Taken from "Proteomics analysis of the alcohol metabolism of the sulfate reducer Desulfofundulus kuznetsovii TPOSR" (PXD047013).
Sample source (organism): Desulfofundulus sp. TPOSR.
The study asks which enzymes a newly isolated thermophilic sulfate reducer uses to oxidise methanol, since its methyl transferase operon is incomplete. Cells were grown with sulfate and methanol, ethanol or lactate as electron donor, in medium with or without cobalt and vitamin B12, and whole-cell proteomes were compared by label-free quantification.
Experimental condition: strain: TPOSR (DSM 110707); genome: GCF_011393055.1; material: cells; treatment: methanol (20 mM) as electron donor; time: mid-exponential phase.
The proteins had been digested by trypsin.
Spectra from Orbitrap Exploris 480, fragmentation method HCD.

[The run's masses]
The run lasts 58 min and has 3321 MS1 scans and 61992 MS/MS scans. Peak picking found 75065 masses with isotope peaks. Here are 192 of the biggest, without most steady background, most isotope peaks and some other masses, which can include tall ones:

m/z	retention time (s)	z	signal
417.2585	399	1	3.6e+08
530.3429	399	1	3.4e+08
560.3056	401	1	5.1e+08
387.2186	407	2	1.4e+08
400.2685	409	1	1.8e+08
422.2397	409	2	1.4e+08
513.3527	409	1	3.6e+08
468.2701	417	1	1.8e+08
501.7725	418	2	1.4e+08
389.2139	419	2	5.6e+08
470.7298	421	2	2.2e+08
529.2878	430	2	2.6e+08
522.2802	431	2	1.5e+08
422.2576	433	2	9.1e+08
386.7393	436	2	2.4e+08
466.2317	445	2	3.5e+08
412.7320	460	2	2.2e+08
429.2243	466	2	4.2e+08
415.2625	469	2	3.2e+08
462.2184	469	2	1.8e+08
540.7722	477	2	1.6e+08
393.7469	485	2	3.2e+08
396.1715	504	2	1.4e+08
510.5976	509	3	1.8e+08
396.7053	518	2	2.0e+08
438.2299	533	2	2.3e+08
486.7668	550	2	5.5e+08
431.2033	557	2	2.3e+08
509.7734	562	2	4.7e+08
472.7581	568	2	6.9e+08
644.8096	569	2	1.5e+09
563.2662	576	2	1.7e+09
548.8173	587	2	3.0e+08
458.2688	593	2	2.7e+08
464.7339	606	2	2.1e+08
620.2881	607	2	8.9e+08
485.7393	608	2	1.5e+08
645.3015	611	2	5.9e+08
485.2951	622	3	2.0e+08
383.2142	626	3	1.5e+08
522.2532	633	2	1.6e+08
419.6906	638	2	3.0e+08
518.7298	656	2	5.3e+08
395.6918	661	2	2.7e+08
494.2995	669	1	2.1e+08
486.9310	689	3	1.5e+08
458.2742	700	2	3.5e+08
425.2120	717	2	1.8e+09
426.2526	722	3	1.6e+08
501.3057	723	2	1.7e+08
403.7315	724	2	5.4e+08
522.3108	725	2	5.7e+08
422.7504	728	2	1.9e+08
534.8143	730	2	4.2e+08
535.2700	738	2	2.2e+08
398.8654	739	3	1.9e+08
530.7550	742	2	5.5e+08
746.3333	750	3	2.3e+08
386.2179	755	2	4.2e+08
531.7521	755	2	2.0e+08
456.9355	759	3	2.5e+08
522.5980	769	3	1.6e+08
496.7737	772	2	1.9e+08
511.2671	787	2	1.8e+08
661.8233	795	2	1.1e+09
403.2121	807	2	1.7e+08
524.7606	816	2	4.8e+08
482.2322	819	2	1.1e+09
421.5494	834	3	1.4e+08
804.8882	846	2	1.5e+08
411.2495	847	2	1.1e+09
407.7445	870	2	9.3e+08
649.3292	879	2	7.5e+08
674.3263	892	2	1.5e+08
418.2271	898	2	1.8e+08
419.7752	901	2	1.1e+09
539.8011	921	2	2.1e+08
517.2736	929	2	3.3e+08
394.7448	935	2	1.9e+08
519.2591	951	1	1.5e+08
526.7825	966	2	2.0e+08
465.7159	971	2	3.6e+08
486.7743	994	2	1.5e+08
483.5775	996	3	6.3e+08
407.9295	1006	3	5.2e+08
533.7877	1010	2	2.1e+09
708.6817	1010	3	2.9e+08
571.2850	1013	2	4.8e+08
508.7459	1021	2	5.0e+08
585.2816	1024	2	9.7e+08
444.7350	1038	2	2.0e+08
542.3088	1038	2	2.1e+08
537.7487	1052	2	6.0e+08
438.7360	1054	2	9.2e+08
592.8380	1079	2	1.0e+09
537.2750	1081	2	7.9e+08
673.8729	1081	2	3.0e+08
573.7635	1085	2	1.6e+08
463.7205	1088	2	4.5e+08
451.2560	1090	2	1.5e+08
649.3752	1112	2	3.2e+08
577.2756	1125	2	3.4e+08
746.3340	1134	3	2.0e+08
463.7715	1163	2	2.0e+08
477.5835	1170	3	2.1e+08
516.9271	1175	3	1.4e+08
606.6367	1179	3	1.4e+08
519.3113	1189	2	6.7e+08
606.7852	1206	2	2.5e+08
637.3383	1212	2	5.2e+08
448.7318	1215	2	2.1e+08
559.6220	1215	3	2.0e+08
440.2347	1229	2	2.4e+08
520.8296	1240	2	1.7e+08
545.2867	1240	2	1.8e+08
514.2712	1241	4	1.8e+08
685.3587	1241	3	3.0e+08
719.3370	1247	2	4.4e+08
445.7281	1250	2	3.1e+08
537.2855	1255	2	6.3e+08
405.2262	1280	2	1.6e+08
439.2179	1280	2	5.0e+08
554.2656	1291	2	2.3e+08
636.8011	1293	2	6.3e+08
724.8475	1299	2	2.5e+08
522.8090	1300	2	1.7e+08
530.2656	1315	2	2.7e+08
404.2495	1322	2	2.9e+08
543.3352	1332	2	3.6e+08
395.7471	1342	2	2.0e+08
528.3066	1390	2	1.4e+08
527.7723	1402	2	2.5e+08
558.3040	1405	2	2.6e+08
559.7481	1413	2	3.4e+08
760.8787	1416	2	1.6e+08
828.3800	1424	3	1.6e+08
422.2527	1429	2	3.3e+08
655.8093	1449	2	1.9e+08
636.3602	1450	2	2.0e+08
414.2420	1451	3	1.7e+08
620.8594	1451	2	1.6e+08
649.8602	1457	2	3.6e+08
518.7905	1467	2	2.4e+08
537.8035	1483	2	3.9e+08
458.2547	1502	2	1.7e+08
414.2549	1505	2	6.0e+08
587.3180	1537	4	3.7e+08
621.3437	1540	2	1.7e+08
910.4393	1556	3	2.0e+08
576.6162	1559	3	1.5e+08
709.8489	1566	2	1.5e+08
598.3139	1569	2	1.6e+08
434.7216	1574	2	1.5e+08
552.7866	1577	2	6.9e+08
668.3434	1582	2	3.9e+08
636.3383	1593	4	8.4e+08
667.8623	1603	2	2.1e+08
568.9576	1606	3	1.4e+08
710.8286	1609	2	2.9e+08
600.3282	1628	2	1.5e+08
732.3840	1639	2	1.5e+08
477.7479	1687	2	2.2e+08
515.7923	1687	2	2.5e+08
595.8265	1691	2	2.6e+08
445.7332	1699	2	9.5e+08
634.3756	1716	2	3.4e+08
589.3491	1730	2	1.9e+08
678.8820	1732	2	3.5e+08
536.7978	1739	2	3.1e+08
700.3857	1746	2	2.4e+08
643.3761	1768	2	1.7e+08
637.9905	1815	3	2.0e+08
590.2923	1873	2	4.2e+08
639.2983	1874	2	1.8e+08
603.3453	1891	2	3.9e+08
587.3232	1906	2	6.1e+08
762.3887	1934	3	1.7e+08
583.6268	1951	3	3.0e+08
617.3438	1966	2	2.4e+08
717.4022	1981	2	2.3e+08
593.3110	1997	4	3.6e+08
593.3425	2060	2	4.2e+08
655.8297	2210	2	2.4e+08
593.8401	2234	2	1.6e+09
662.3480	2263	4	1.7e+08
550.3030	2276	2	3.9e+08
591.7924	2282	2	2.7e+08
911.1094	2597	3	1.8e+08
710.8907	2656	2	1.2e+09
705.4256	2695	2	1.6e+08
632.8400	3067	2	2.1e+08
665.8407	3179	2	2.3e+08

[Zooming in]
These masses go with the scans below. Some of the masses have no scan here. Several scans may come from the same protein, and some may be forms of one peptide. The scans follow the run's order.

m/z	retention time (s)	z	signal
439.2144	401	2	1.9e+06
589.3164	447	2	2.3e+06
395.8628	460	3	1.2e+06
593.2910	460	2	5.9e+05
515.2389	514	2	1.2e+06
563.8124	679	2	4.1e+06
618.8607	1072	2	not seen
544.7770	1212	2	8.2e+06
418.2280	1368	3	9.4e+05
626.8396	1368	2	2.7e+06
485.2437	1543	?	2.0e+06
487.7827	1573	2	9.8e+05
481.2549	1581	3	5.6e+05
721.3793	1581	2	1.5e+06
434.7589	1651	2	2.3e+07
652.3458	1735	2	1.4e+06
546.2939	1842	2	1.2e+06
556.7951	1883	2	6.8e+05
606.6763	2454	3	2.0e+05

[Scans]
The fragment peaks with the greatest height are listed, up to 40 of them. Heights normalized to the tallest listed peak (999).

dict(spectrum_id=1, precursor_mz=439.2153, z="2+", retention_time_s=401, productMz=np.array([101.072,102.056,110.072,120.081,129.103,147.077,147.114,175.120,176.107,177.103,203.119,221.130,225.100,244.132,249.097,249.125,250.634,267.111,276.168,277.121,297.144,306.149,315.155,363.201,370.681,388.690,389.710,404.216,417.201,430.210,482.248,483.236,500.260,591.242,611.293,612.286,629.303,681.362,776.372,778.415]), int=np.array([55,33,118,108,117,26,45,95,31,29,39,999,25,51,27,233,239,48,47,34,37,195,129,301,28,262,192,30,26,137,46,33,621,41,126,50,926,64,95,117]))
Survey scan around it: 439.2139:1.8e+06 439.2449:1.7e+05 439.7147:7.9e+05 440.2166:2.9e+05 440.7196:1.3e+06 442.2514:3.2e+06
What it could be:
- TFEHSTR (99%)
Protein: 3-deoxy-D-arabinoheptulosonate-7-phosphate synthase (SAMN02745219_00384, A0A1M6BBX5, Desulfofundulus thermosubterraneus)
Ions assigned: 175.120 (y1) | 276.168 (y2) | 363.201 (y3) | 500.260 (y4) | 250.634 (y4^2) | 629.303 (y5) | 315.155 (y5^2) | 776.372 (y6) | 388.690 (y6^2) | 249.125 (b2) | 482.248 (y4-H2O) | 483.236 (y4-NH3) | 611.293 (y5-H2O) | 306.149 (y5-H2O^2) | 221.130 (a2) | 430.210 (prec-H2O^2) | 225.100 (int HS) | 249.097 (int EH-H2O) | 267.111 (int EH) | 277.121 (int FE) | 102.056 (imm. E) | 110.072 (imm. H) | 120.081 (imm. F)

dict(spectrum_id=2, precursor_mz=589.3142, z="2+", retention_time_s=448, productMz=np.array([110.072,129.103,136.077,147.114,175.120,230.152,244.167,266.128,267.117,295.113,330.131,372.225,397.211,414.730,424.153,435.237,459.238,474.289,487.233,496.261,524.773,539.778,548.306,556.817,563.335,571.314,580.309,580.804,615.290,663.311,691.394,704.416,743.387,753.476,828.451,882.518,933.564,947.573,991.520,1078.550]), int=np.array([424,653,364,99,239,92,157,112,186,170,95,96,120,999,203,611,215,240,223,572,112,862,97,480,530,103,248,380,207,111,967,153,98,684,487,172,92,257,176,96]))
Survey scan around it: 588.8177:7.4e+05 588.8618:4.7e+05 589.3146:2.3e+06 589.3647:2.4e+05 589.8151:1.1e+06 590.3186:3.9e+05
What it could be:
- VSYHQKPYR (99%)
Protein: Tryptophan synthase beta chain (trpB, A0A1M6HEH4, Desulfofundulus thermosubterraneus)
Ions assigned: 175.120 (y1) | 435.237 (y3) | 563.335 (y4) | 691.394 (y5) | 828.451 (y6) | 414.730 (y6^2) | 991.520 (y7) | 496.261 (y7^2) | 1078.550 (y8) | 539.778 (y8^2) | 487.233 (b4) | 615.290 (b5) | 743.387 (b6) | 459.238 (a4) | 580.309 (prec-H2O^2) | 580.804 (prec-NH3^2) | 266.128 (int HQ) | 110.072 (imm. H) | 136.077 (imm. Y)

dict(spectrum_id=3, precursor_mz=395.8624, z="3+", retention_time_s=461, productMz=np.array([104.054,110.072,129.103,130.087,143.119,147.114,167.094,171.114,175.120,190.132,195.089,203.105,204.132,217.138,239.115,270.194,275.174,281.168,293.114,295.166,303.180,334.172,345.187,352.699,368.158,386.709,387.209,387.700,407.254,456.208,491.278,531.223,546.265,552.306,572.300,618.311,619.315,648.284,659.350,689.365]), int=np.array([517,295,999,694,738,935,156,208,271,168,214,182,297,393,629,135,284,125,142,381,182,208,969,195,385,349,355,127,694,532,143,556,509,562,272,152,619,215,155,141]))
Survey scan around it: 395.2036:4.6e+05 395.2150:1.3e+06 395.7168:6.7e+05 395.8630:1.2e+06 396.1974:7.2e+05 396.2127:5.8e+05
What it could be:
- RIHMEEDAGK (99%)
Protein: Aspartyl/glutamyl-tRNA(Asn/Gln) amidotransferase subunit B (gatB, A0A1M6ITQ7, Desulfofundulus thermosubterraneus)
Ions assigned: 147.114 (y1) | 204.132 (y2) | 275.174 (y3) | 648.284 (y6) | 270.194 (b2) | 407.254 (b3) | 334.172 (b5^2) | 456.208 (b7^2) | 129.103 (y1-H2O) | 130.087 (y1-NH3) | 104.054 (imm. M) | 110.072 (imm. H)

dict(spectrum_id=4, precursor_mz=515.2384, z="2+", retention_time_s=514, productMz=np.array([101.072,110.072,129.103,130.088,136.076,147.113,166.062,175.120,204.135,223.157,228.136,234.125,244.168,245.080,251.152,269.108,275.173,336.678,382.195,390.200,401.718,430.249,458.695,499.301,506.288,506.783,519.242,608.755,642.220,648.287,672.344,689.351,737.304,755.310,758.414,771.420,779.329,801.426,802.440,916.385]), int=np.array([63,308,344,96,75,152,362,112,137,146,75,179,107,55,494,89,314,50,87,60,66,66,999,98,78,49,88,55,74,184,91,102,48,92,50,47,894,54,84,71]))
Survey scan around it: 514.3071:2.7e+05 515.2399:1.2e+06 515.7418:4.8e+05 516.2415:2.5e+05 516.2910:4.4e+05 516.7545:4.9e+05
Compared with scan 3, this peptide measures about 156.10 Da lighter. Recurring here: that scan's y1, y2, y3 and y6. Moved by the same mass: that scan's b3 to 251.152 (b2 here).
What it could be:
- IHMEEDAGK (99%)
Protein: Aspartyl/glutamyl-tRNA(Asn/Gln) amidotransferase subunit B (gatB, A0A1M6ITQ7, Desulfofundulus thermosubterraneus)
Ions assigned: 147.113 (y1) | 204.135 (y2) | 275.173 (y3) | 390.200 (y4) | 519.242 (y5) | 648.287 (y6) | 779.329 (y7) | 916.385 (y8) | 458.695 (y8^2) | 251.152 (b2) | 382.195 (b3) | 755.310 (b6) | 129.103 (y1-H2O) | 130.088 (y1-NH3) | 223.157 (a2) | 245.080 (int ED) | 269.108 (int HM) | 110.072 (imm. H)

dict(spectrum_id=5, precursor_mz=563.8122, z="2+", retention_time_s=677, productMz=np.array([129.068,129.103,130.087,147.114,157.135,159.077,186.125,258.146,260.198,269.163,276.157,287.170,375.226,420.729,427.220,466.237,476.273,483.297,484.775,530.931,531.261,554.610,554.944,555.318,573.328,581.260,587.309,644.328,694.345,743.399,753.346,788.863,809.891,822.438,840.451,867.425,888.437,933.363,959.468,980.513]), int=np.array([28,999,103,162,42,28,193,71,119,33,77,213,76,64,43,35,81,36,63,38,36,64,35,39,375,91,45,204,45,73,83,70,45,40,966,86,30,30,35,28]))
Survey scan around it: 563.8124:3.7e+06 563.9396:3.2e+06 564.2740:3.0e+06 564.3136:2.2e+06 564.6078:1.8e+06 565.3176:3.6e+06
What it could be:
- TGKPVGPDDLK (99%)
Protein: Tryptophan synthase beta chain (trpB, A0A1M6HEH4, Desulfofundulus thermosubterraneus)
Ions assigned: 147.114 (y1) | 260.198 (y2) | 375.226 (y3) | 587.309 (y5) | 644.328 (y6) | 743.399 (y7) | 840.451 (y8) | 420.729 (y8^2) | 484.775 (y9^2) | 159.077 (b2) | 287.170 (b3) | 483.297 (b5) | 867.425 (b9) | 980.513 (b10) | 129.103 (y1-H2O) | 130.087 (y1-NH3) | 822.438 (y8-H2O) | 269.163 (b3-H2O) | 186.125 (int GK) | 581.260 (int PVGPDD)

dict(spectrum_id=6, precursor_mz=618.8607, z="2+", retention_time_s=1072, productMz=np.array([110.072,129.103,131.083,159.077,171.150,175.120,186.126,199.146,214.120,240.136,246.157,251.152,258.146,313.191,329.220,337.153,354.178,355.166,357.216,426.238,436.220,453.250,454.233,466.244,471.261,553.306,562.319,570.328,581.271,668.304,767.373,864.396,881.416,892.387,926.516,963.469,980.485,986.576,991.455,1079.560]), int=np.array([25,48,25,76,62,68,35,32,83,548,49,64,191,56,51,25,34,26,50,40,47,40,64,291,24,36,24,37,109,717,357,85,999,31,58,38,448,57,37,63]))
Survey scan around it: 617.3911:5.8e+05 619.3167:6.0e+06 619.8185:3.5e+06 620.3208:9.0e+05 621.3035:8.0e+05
What it could be:
- LHQTVIGLEAR (30%)
- none of these (70%)
Protein: Tryptophan synthase beta chain (trpB, A0A1M6HEH4, Desulfofundulus thermosubterraneus), if the peptide is right
Ions assigned: 175.120 (y1) | 246.157 (y2) | 986.576 (y9) | 562.319 (y10^2) | 251.152 (b2) | 471.261 (y4-NH3) | 553.306 (y10-H2O^2) | 110.072 (imm. H)

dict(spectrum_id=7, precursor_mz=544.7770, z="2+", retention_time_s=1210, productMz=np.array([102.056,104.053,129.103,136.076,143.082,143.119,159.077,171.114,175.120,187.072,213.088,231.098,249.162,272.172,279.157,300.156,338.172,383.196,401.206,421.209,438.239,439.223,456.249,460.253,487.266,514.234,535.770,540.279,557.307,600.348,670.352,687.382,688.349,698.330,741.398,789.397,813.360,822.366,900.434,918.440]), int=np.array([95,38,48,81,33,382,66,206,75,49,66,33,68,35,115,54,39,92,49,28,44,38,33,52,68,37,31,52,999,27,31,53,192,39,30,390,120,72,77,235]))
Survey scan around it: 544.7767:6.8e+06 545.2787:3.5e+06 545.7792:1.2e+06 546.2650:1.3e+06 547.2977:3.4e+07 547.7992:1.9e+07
What it could be:
- GLETMPGVER (99%)
Protein: 3-deoxy-D-arabinoheptulosonate-7-phosphate synthase (SAMN02745219_00384, A0A1M6BBX5, Desulfofundulus thermosubterraneus)
Ions assigned: 175.120 (y1) | 460.253 (y4) | 557.307 (y5) | 279.157 (y5^2) | 688.349 (y6) | 789.397 (y7) | 918.440 (y8) | 171.114 (b2) | 300.156 (b3) | 401.206 (b4) | 540.279 (y5-NH3) | 900.434 (y8-H2O) | 383.196 (b4-H2O) | 514.234 (b5-H2O) | 143.119 (a2) | 535.770 (prec-H2O^2) | 213.088 (int ET-H2O) | 231.098 (int ET) | 102.056 (imm. E) | 104.053 (imm. M)

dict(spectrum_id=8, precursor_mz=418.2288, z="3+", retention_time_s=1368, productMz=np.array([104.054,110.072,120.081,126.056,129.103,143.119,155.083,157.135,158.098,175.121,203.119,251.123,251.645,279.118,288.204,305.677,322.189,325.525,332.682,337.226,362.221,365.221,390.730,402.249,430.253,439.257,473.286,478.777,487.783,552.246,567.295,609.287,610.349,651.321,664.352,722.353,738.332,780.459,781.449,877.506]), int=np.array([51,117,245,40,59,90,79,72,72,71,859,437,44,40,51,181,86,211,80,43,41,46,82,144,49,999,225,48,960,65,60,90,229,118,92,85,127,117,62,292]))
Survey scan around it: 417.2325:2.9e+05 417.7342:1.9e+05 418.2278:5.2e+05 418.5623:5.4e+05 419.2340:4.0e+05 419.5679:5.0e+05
What it could be:
- FMPPGIHAGGLR (99%)
Protein: Tryptophan synthase beta chain (trpB, A0A1M6HEH4, Desulfofundulus thermosubterraneus)
Ions assigned: 175.121 (y1) | 288.204 (y2) | 402.249 (y4) | 473.286 (y5) | 610.349 (y6) | 305.677 (y6^2) | 362.221 (y7^2) | 780.459 (y8) | 390.730 (y8^2) | 877.506 (y9) | 439.257 (y9^2) | 487.783 (y10^2) | 325.525 (y10^3) | 279.118 (b2) | 251.123 (a2) | 155.083 (int PG) | 322.189 (int IHA) | 365.221 (int PPGI) | 104.054 (imm. M) | 110.072 (imm. H) | 120.081 (imm. F)

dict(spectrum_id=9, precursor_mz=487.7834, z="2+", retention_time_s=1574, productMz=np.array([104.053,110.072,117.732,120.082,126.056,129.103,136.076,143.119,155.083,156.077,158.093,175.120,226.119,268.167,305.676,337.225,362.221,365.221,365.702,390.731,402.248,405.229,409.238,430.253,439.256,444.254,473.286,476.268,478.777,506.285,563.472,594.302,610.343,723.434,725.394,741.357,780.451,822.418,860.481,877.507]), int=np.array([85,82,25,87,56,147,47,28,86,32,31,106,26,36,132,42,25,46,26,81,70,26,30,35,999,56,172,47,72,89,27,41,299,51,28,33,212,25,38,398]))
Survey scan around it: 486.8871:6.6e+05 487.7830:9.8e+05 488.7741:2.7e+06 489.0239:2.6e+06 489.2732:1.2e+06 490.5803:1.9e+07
Relative to scan 8, the neutral mass is about 278.11 Da lighter. Shared peaks include that scan's y5, y6, y6^2, y7^2, y8, y8^2, y9 and y9^2.
What it could be:
- PPGIHAGGLR (99%)
Protein: Tryptophan synthase beta chain (trpB, A0A1M6HEH4, Desulfofundulus thermosubterraneus)
Ions assigned: 175.120 (y1) | 402.248 (y4) | 473.286 (y5) | 610.343 (y6) | 305.676 (y6^2) | 723.434 (y7) | 362.221 (y7^2) | 780.451 (y8) | 390.731 (y8^2) | 877.507 (y9) | 439.256 (y9^2) | 365.221 (b4) | 158.093 (y1-NH3) | 860.481 (y9-NH3) | 337.225 (a4) | 478.777 (prec-H2O^2) | 155.083 (int PG) | 268.167 (int PGI) | 405.229 (int PGIH) | 476.268 (int PGIHA) | 110.072 (imm. H)

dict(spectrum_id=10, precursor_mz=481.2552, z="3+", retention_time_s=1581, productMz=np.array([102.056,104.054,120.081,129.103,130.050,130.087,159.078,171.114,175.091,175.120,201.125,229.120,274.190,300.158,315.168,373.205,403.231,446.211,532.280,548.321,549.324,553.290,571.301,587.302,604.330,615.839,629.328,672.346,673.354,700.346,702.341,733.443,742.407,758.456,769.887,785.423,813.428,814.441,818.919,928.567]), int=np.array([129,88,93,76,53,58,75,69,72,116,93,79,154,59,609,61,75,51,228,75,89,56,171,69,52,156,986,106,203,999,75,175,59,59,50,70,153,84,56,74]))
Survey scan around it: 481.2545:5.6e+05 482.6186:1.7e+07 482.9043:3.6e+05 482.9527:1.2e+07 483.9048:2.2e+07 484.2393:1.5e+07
What it could be:
- ERWVEIPEEVR (99%)
Protein: Tryptophan synthase beta chain (trpB, A0A1M6HEH4, Desulfofundulus thermosubterraneus)
Ions assigned: 175.120 (y1) | 274.190 (y2) | 403.231 (y3) | 532.280 (y4) | 629.328 (y5) | 315.168 (y5^2) | 742.407 (y6) | 571.301 (b4) | 700.346 (b5) | 813.428 (b6) | 553.290 (b4-H2O) | 102.056 (a1) | 672.346 (a5) | 201.125 (int VE-CO) | 229.120 (int VE)

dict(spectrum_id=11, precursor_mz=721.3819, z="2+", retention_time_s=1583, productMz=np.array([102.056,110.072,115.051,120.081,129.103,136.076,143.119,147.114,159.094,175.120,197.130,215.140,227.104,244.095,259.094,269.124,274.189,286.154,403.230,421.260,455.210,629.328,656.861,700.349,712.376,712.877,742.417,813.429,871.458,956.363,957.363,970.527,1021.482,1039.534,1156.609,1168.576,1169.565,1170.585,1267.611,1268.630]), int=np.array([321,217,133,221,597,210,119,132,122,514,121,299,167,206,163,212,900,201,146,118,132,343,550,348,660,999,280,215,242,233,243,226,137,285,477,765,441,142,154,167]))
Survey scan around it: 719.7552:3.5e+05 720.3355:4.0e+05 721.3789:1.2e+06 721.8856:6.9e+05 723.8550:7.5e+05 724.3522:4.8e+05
Same neutral mass as scan 10, at another charge and at about the same time. Shared peaks include scan 10's b5, b6, y1, y2, y3, y5 and y6.
What it could be:
- ERWVEIPEEVR (99%)
Protein: Tryptophan synthase beta chain (trpB, A0A1M6HEH4, Desulfofundulus thermosubterraneus)
Ions assigned: 175.120 (y1) | 274.189 (y2) | 403.230 (y3) | 629.328 (y5) | 742.417 (y6) | 871.458 (y7) | 970.527 (y8) | 1156.609 (y9) | 656.861 (y10^2) | 286.154 (b2) | 700.349 (b5) | 813.429 (b6) | 1039.534 (b8) | 1168.576 (b9) | 269.124 (b2-NH3) | 455.210 (b3-NH3) | 102.056 (a1) | 712.376 (prec-H2O^2) | 712.877 (prec-NH3^2) | 227.104 (int PE) | 259.094 (int EE) | 159.094 (imm. W)

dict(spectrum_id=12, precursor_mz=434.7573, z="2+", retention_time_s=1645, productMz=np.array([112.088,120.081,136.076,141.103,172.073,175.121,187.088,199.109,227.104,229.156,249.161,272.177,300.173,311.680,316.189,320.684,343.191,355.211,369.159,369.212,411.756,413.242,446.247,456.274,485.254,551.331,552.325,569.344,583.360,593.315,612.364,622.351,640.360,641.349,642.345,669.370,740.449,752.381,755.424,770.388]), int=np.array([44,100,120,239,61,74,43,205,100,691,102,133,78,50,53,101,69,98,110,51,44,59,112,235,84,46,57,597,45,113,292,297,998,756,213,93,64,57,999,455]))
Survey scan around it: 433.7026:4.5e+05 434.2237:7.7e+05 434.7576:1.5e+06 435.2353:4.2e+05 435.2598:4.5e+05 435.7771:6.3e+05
What it could be:
- LWRPSPL (99%)
Protein: Tryptophan synthase beta chain (trpB, A0A1M6HEH4, Desulfofundulus thermosubterraneus)
Ions assigned: 229.156 (y2) | 316.189 (y3) | 413.242 (y4) | 569.344 (y5) | 755.424 (y6) | 300.173 (b2) | 456.274 (b3) | 640.360 (b5) | 320.684 (b5^2) | 369.212 (b6^2) | 551.331 (y5-H2O) | 622.351 (b5-H2O) | 311.680 (b5-H2O^2) | 272.177 (a2) | 612.364 (a5) | 343.191 (int WR) | 112.088 (imm. R-NH3)

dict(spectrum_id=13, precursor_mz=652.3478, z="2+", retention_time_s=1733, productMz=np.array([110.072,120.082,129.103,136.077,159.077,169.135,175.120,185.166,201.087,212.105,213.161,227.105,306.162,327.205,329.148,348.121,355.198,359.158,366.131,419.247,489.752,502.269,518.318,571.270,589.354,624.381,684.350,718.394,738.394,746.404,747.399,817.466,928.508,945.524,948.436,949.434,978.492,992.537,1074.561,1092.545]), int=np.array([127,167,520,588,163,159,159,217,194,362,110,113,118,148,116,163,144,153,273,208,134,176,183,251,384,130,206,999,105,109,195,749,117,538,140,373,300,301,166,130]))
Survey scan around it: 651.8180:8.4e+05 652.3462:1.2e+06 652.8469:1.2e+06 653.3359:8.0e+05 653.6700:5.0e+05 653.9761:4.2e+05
What it could be:
- ASAEQVEAVIMR (90%)
Protein: 3-deoxy-D-arabinoheptulosonate-7-phosphate synthase (SAMN02745219_00384, A0A1M6BBX5, Desulfofundulus thermosubterraneus)
Ions assigned: 175.120 (y1) | 306.162 (y2) | 419.247 (y3) | 518.318 (y4) | 589.354 (y5) | 718.394 (y6) | 817.466 (y7) | 945.524 (y8) | 1074.561 (y9) | 159.077 (b2) | 359.158 (b4) | 928.508 (y8-NH3) | 212.105 (b3-H2O) | 185.166 (int VI-CO) | 201.087 (int AE) | 213.161 (int VI) | 329.148 (int AEQ)

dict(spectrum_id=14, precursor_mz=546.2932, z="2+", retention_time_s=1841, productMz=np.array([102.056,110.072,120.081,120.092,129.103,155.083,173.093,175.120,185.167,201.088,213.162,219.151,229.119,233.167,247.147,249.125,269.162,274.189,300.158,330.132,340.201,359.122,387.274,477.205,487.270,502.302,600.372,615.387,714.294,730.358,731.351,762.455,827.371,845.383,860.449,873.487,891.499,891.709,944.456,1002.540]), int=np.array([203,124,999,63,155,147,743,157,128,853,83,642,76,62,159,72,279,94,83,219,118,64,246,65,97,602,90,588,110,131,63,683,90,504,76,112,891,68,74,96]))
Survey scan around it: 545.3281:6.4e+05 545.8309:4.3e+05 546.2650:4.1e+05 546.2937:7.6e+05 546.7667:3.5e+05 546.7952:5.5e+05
What it could be:
- AEEFIDIVR (99%)
Protein: Uncharacterized conserved protein, DUF39 family (SAMN02745219_02792, A0A1M6K6F4, Desulfofundulus thermosubterraneus)
Ions assigned: 175.120 (y1) | 274.189 (y2) | 387.274 (y3) | 502.302 (y4) | 615.387 (y5) | 762.455 (y6) | 891.499 (y7) | 201.088 (b2) | 330.132 (b3) | 477.205 (b4) | 873.487 (y7-H2O) | 1002.540 (y8-H2O) | 173.093 (a2) | 185.167 (int IV-CO) | 213.162 (int IV) | 229.119 (int ID) | 102.056 (imm. E) | 120.081 (imm. F)

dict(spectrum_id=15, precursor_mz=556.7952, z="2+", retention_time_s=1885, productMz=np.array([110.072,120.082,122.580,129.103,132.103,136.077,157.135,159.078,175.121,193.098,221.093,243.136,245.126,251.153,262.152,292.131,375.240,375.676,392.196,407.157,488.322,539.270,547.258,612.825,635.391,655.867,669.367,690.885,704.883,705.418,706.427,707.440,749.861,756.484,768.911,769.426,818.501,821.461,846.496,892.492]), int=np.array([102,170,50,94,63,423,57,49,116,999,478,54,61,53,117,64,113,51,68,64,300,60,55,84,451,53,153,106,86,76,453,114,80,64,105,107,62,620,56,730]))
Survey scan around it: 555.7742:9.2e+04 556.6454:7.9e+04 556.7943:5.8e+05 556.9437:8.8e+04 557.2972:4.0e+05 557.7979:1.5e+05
What it could be:
- GYADAFLISR (99%)
Protein: Predicted nucleic acid-binding protein, contains PIN domain (SAMN02745219_02625, A0A1M6JJI7, Desulfofundulus thermosubterraneus)
Ions assigned: 175.121 (y1) | 262.152 (y2) | 375.240 (y3) | 488.322 (y4) | 635.391 (y5) | 706.427 (y6) | 821.461 (y7) | 892.492 (y8) | 221.093 (b2) | 292.131 (b3) | 407.157 (b4) | 245.126 (y2-NH3) | 193.098 (a2) | 120.082 (imm. F) | 136.077 (imm. Y)

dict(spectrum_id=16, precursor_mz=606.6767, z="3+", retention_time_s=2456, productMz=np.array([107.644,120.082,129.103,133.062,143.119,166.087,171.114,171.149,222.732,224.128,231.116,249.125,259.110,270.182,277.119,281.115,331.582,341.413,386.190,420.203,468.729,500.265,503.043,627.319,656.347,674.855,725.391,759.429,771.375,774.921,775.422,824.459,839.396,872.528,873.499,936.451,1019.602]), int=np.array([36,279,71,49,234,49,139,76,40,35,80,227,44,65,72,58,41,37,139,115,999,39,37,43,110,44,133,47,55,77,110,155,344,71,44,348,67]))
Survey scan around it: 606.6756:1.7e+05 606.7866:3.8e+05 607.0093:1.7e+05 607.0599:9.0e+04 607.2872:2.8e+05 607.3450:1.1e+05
What it could be:
- AVVVTAEEFIDIVREK (90%)
Protein: Uncharacterized conserved protein, DUF39 family (SAMN02745219_02792, A0A1M6K6F4, Desulfofundulus thermosubterraneus)
Ions assigned: 759.429 (y6) | 872.528 (y7) | 1019.602 (y8) | 674.855 (y11^2) | 725.391 (y12^2) | 774.921 (y13^2) | 824.459 (y14^2) | 171.114 (b2) | 270.182 (b3) | 129.103 (y1-H2O) | 143.119 (a2) | 120.082 (imm. F) | 775.422 (y13^2+i)

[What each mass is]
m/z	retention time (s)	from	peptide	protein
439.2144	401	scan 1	TFEHSTR	3-deoxy-D-arabinoheptulosonate-7-phosphate synthase (A0A1M6BBX5)
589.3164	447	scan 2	VSYHQKPYR	trpB
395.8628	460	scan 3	RIHMEEDAGK	gatB
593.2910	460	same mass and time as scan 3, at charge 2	RIHMEEDAGK	gatB
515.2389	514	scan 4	IHMEEDAGK	gatB
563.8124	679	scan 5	TGKPVGPDDLK	trpB
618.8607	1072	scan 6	LHQTVIGLEAR (only a guess)	trpB, if the peptide is right
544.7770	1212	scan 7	GLETMPGVER	3-deoxy-D-arabinoheptulosonate-7-phosphate synthase (A0A1M6BBX5)
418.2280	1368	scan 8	FMPPGIHAGGLR	trpB
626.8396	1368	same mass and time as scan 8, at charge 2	FMPPGIHAGGLR	trpB
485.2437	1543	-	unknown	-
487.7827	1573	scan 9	PPGIHAGGLR	trpB
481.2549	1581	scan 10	ERWVEIPEEVR	trpB
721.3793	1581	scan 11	ERWVEIPEEVR	trpB
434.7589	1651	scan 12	LWRPSPL	trpB
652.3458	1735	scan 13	ASAEQVEAVIMR	3-deoxy-D-arabinoheptulosonate-7-phosphate synthase (A0A1M6BBX5)
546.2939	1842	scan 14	AEEFIDIVR	Uncharacterized conserved protein, DUF39 family (A0A1M6K6F4)
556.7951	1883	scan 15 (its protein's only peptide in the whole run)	GYADAFLISR	Predicted nucleic acid-binding protein, contains PIN domain (A0A1M6JJI7) (rests on one peptide)
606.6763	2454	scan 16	AVVVTAEEFIDIVREK	Uncharacterized conserved protein, DUF39 family (A0A1M6K6F4)

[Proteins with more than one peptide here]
- Scans 1, 7 and 13: 3 peptides of 3-deoxy-D-arabinoheptulosonate-7-phosphate synthase (SAMN02745219_00384, A0A1M6BBX5, Desulfofundulus thermosubterraneus). These scans cover residues 9-20, 52-61 and 241-247 of its 337 residues.
- Scans 2, 5, 8, 9, 10, 11 and 12: 6 peptides of Tryptophan synthase beta chain (trpB, A0A1M6HEH4, Desulfofundulus thermosubterraneus). These scans cover residues 36-46, 61-71, 76-82, 162-170 and 328-339 of its 454 residues. Scan 6 may belong here too.
- Scans 3 and 4: 2 peptides of Aspartyl/glutamyl-tRNA(Asn/Gln) amidotransferase subunit B (gatB, A0A1M6ITQ7, Desulfofundulus thermosubterraneus). These scans cover residues 121-130 of its 481 residues.
- Scans 14 and 16: 2 peptides of Uncharacterized conserved protein, DUF39 family (SAMN02745219_02792, A0A1M6K6F4, Desulfofundulus thermosubterraneus). These scans cover residues 18-33 of its 397 residues.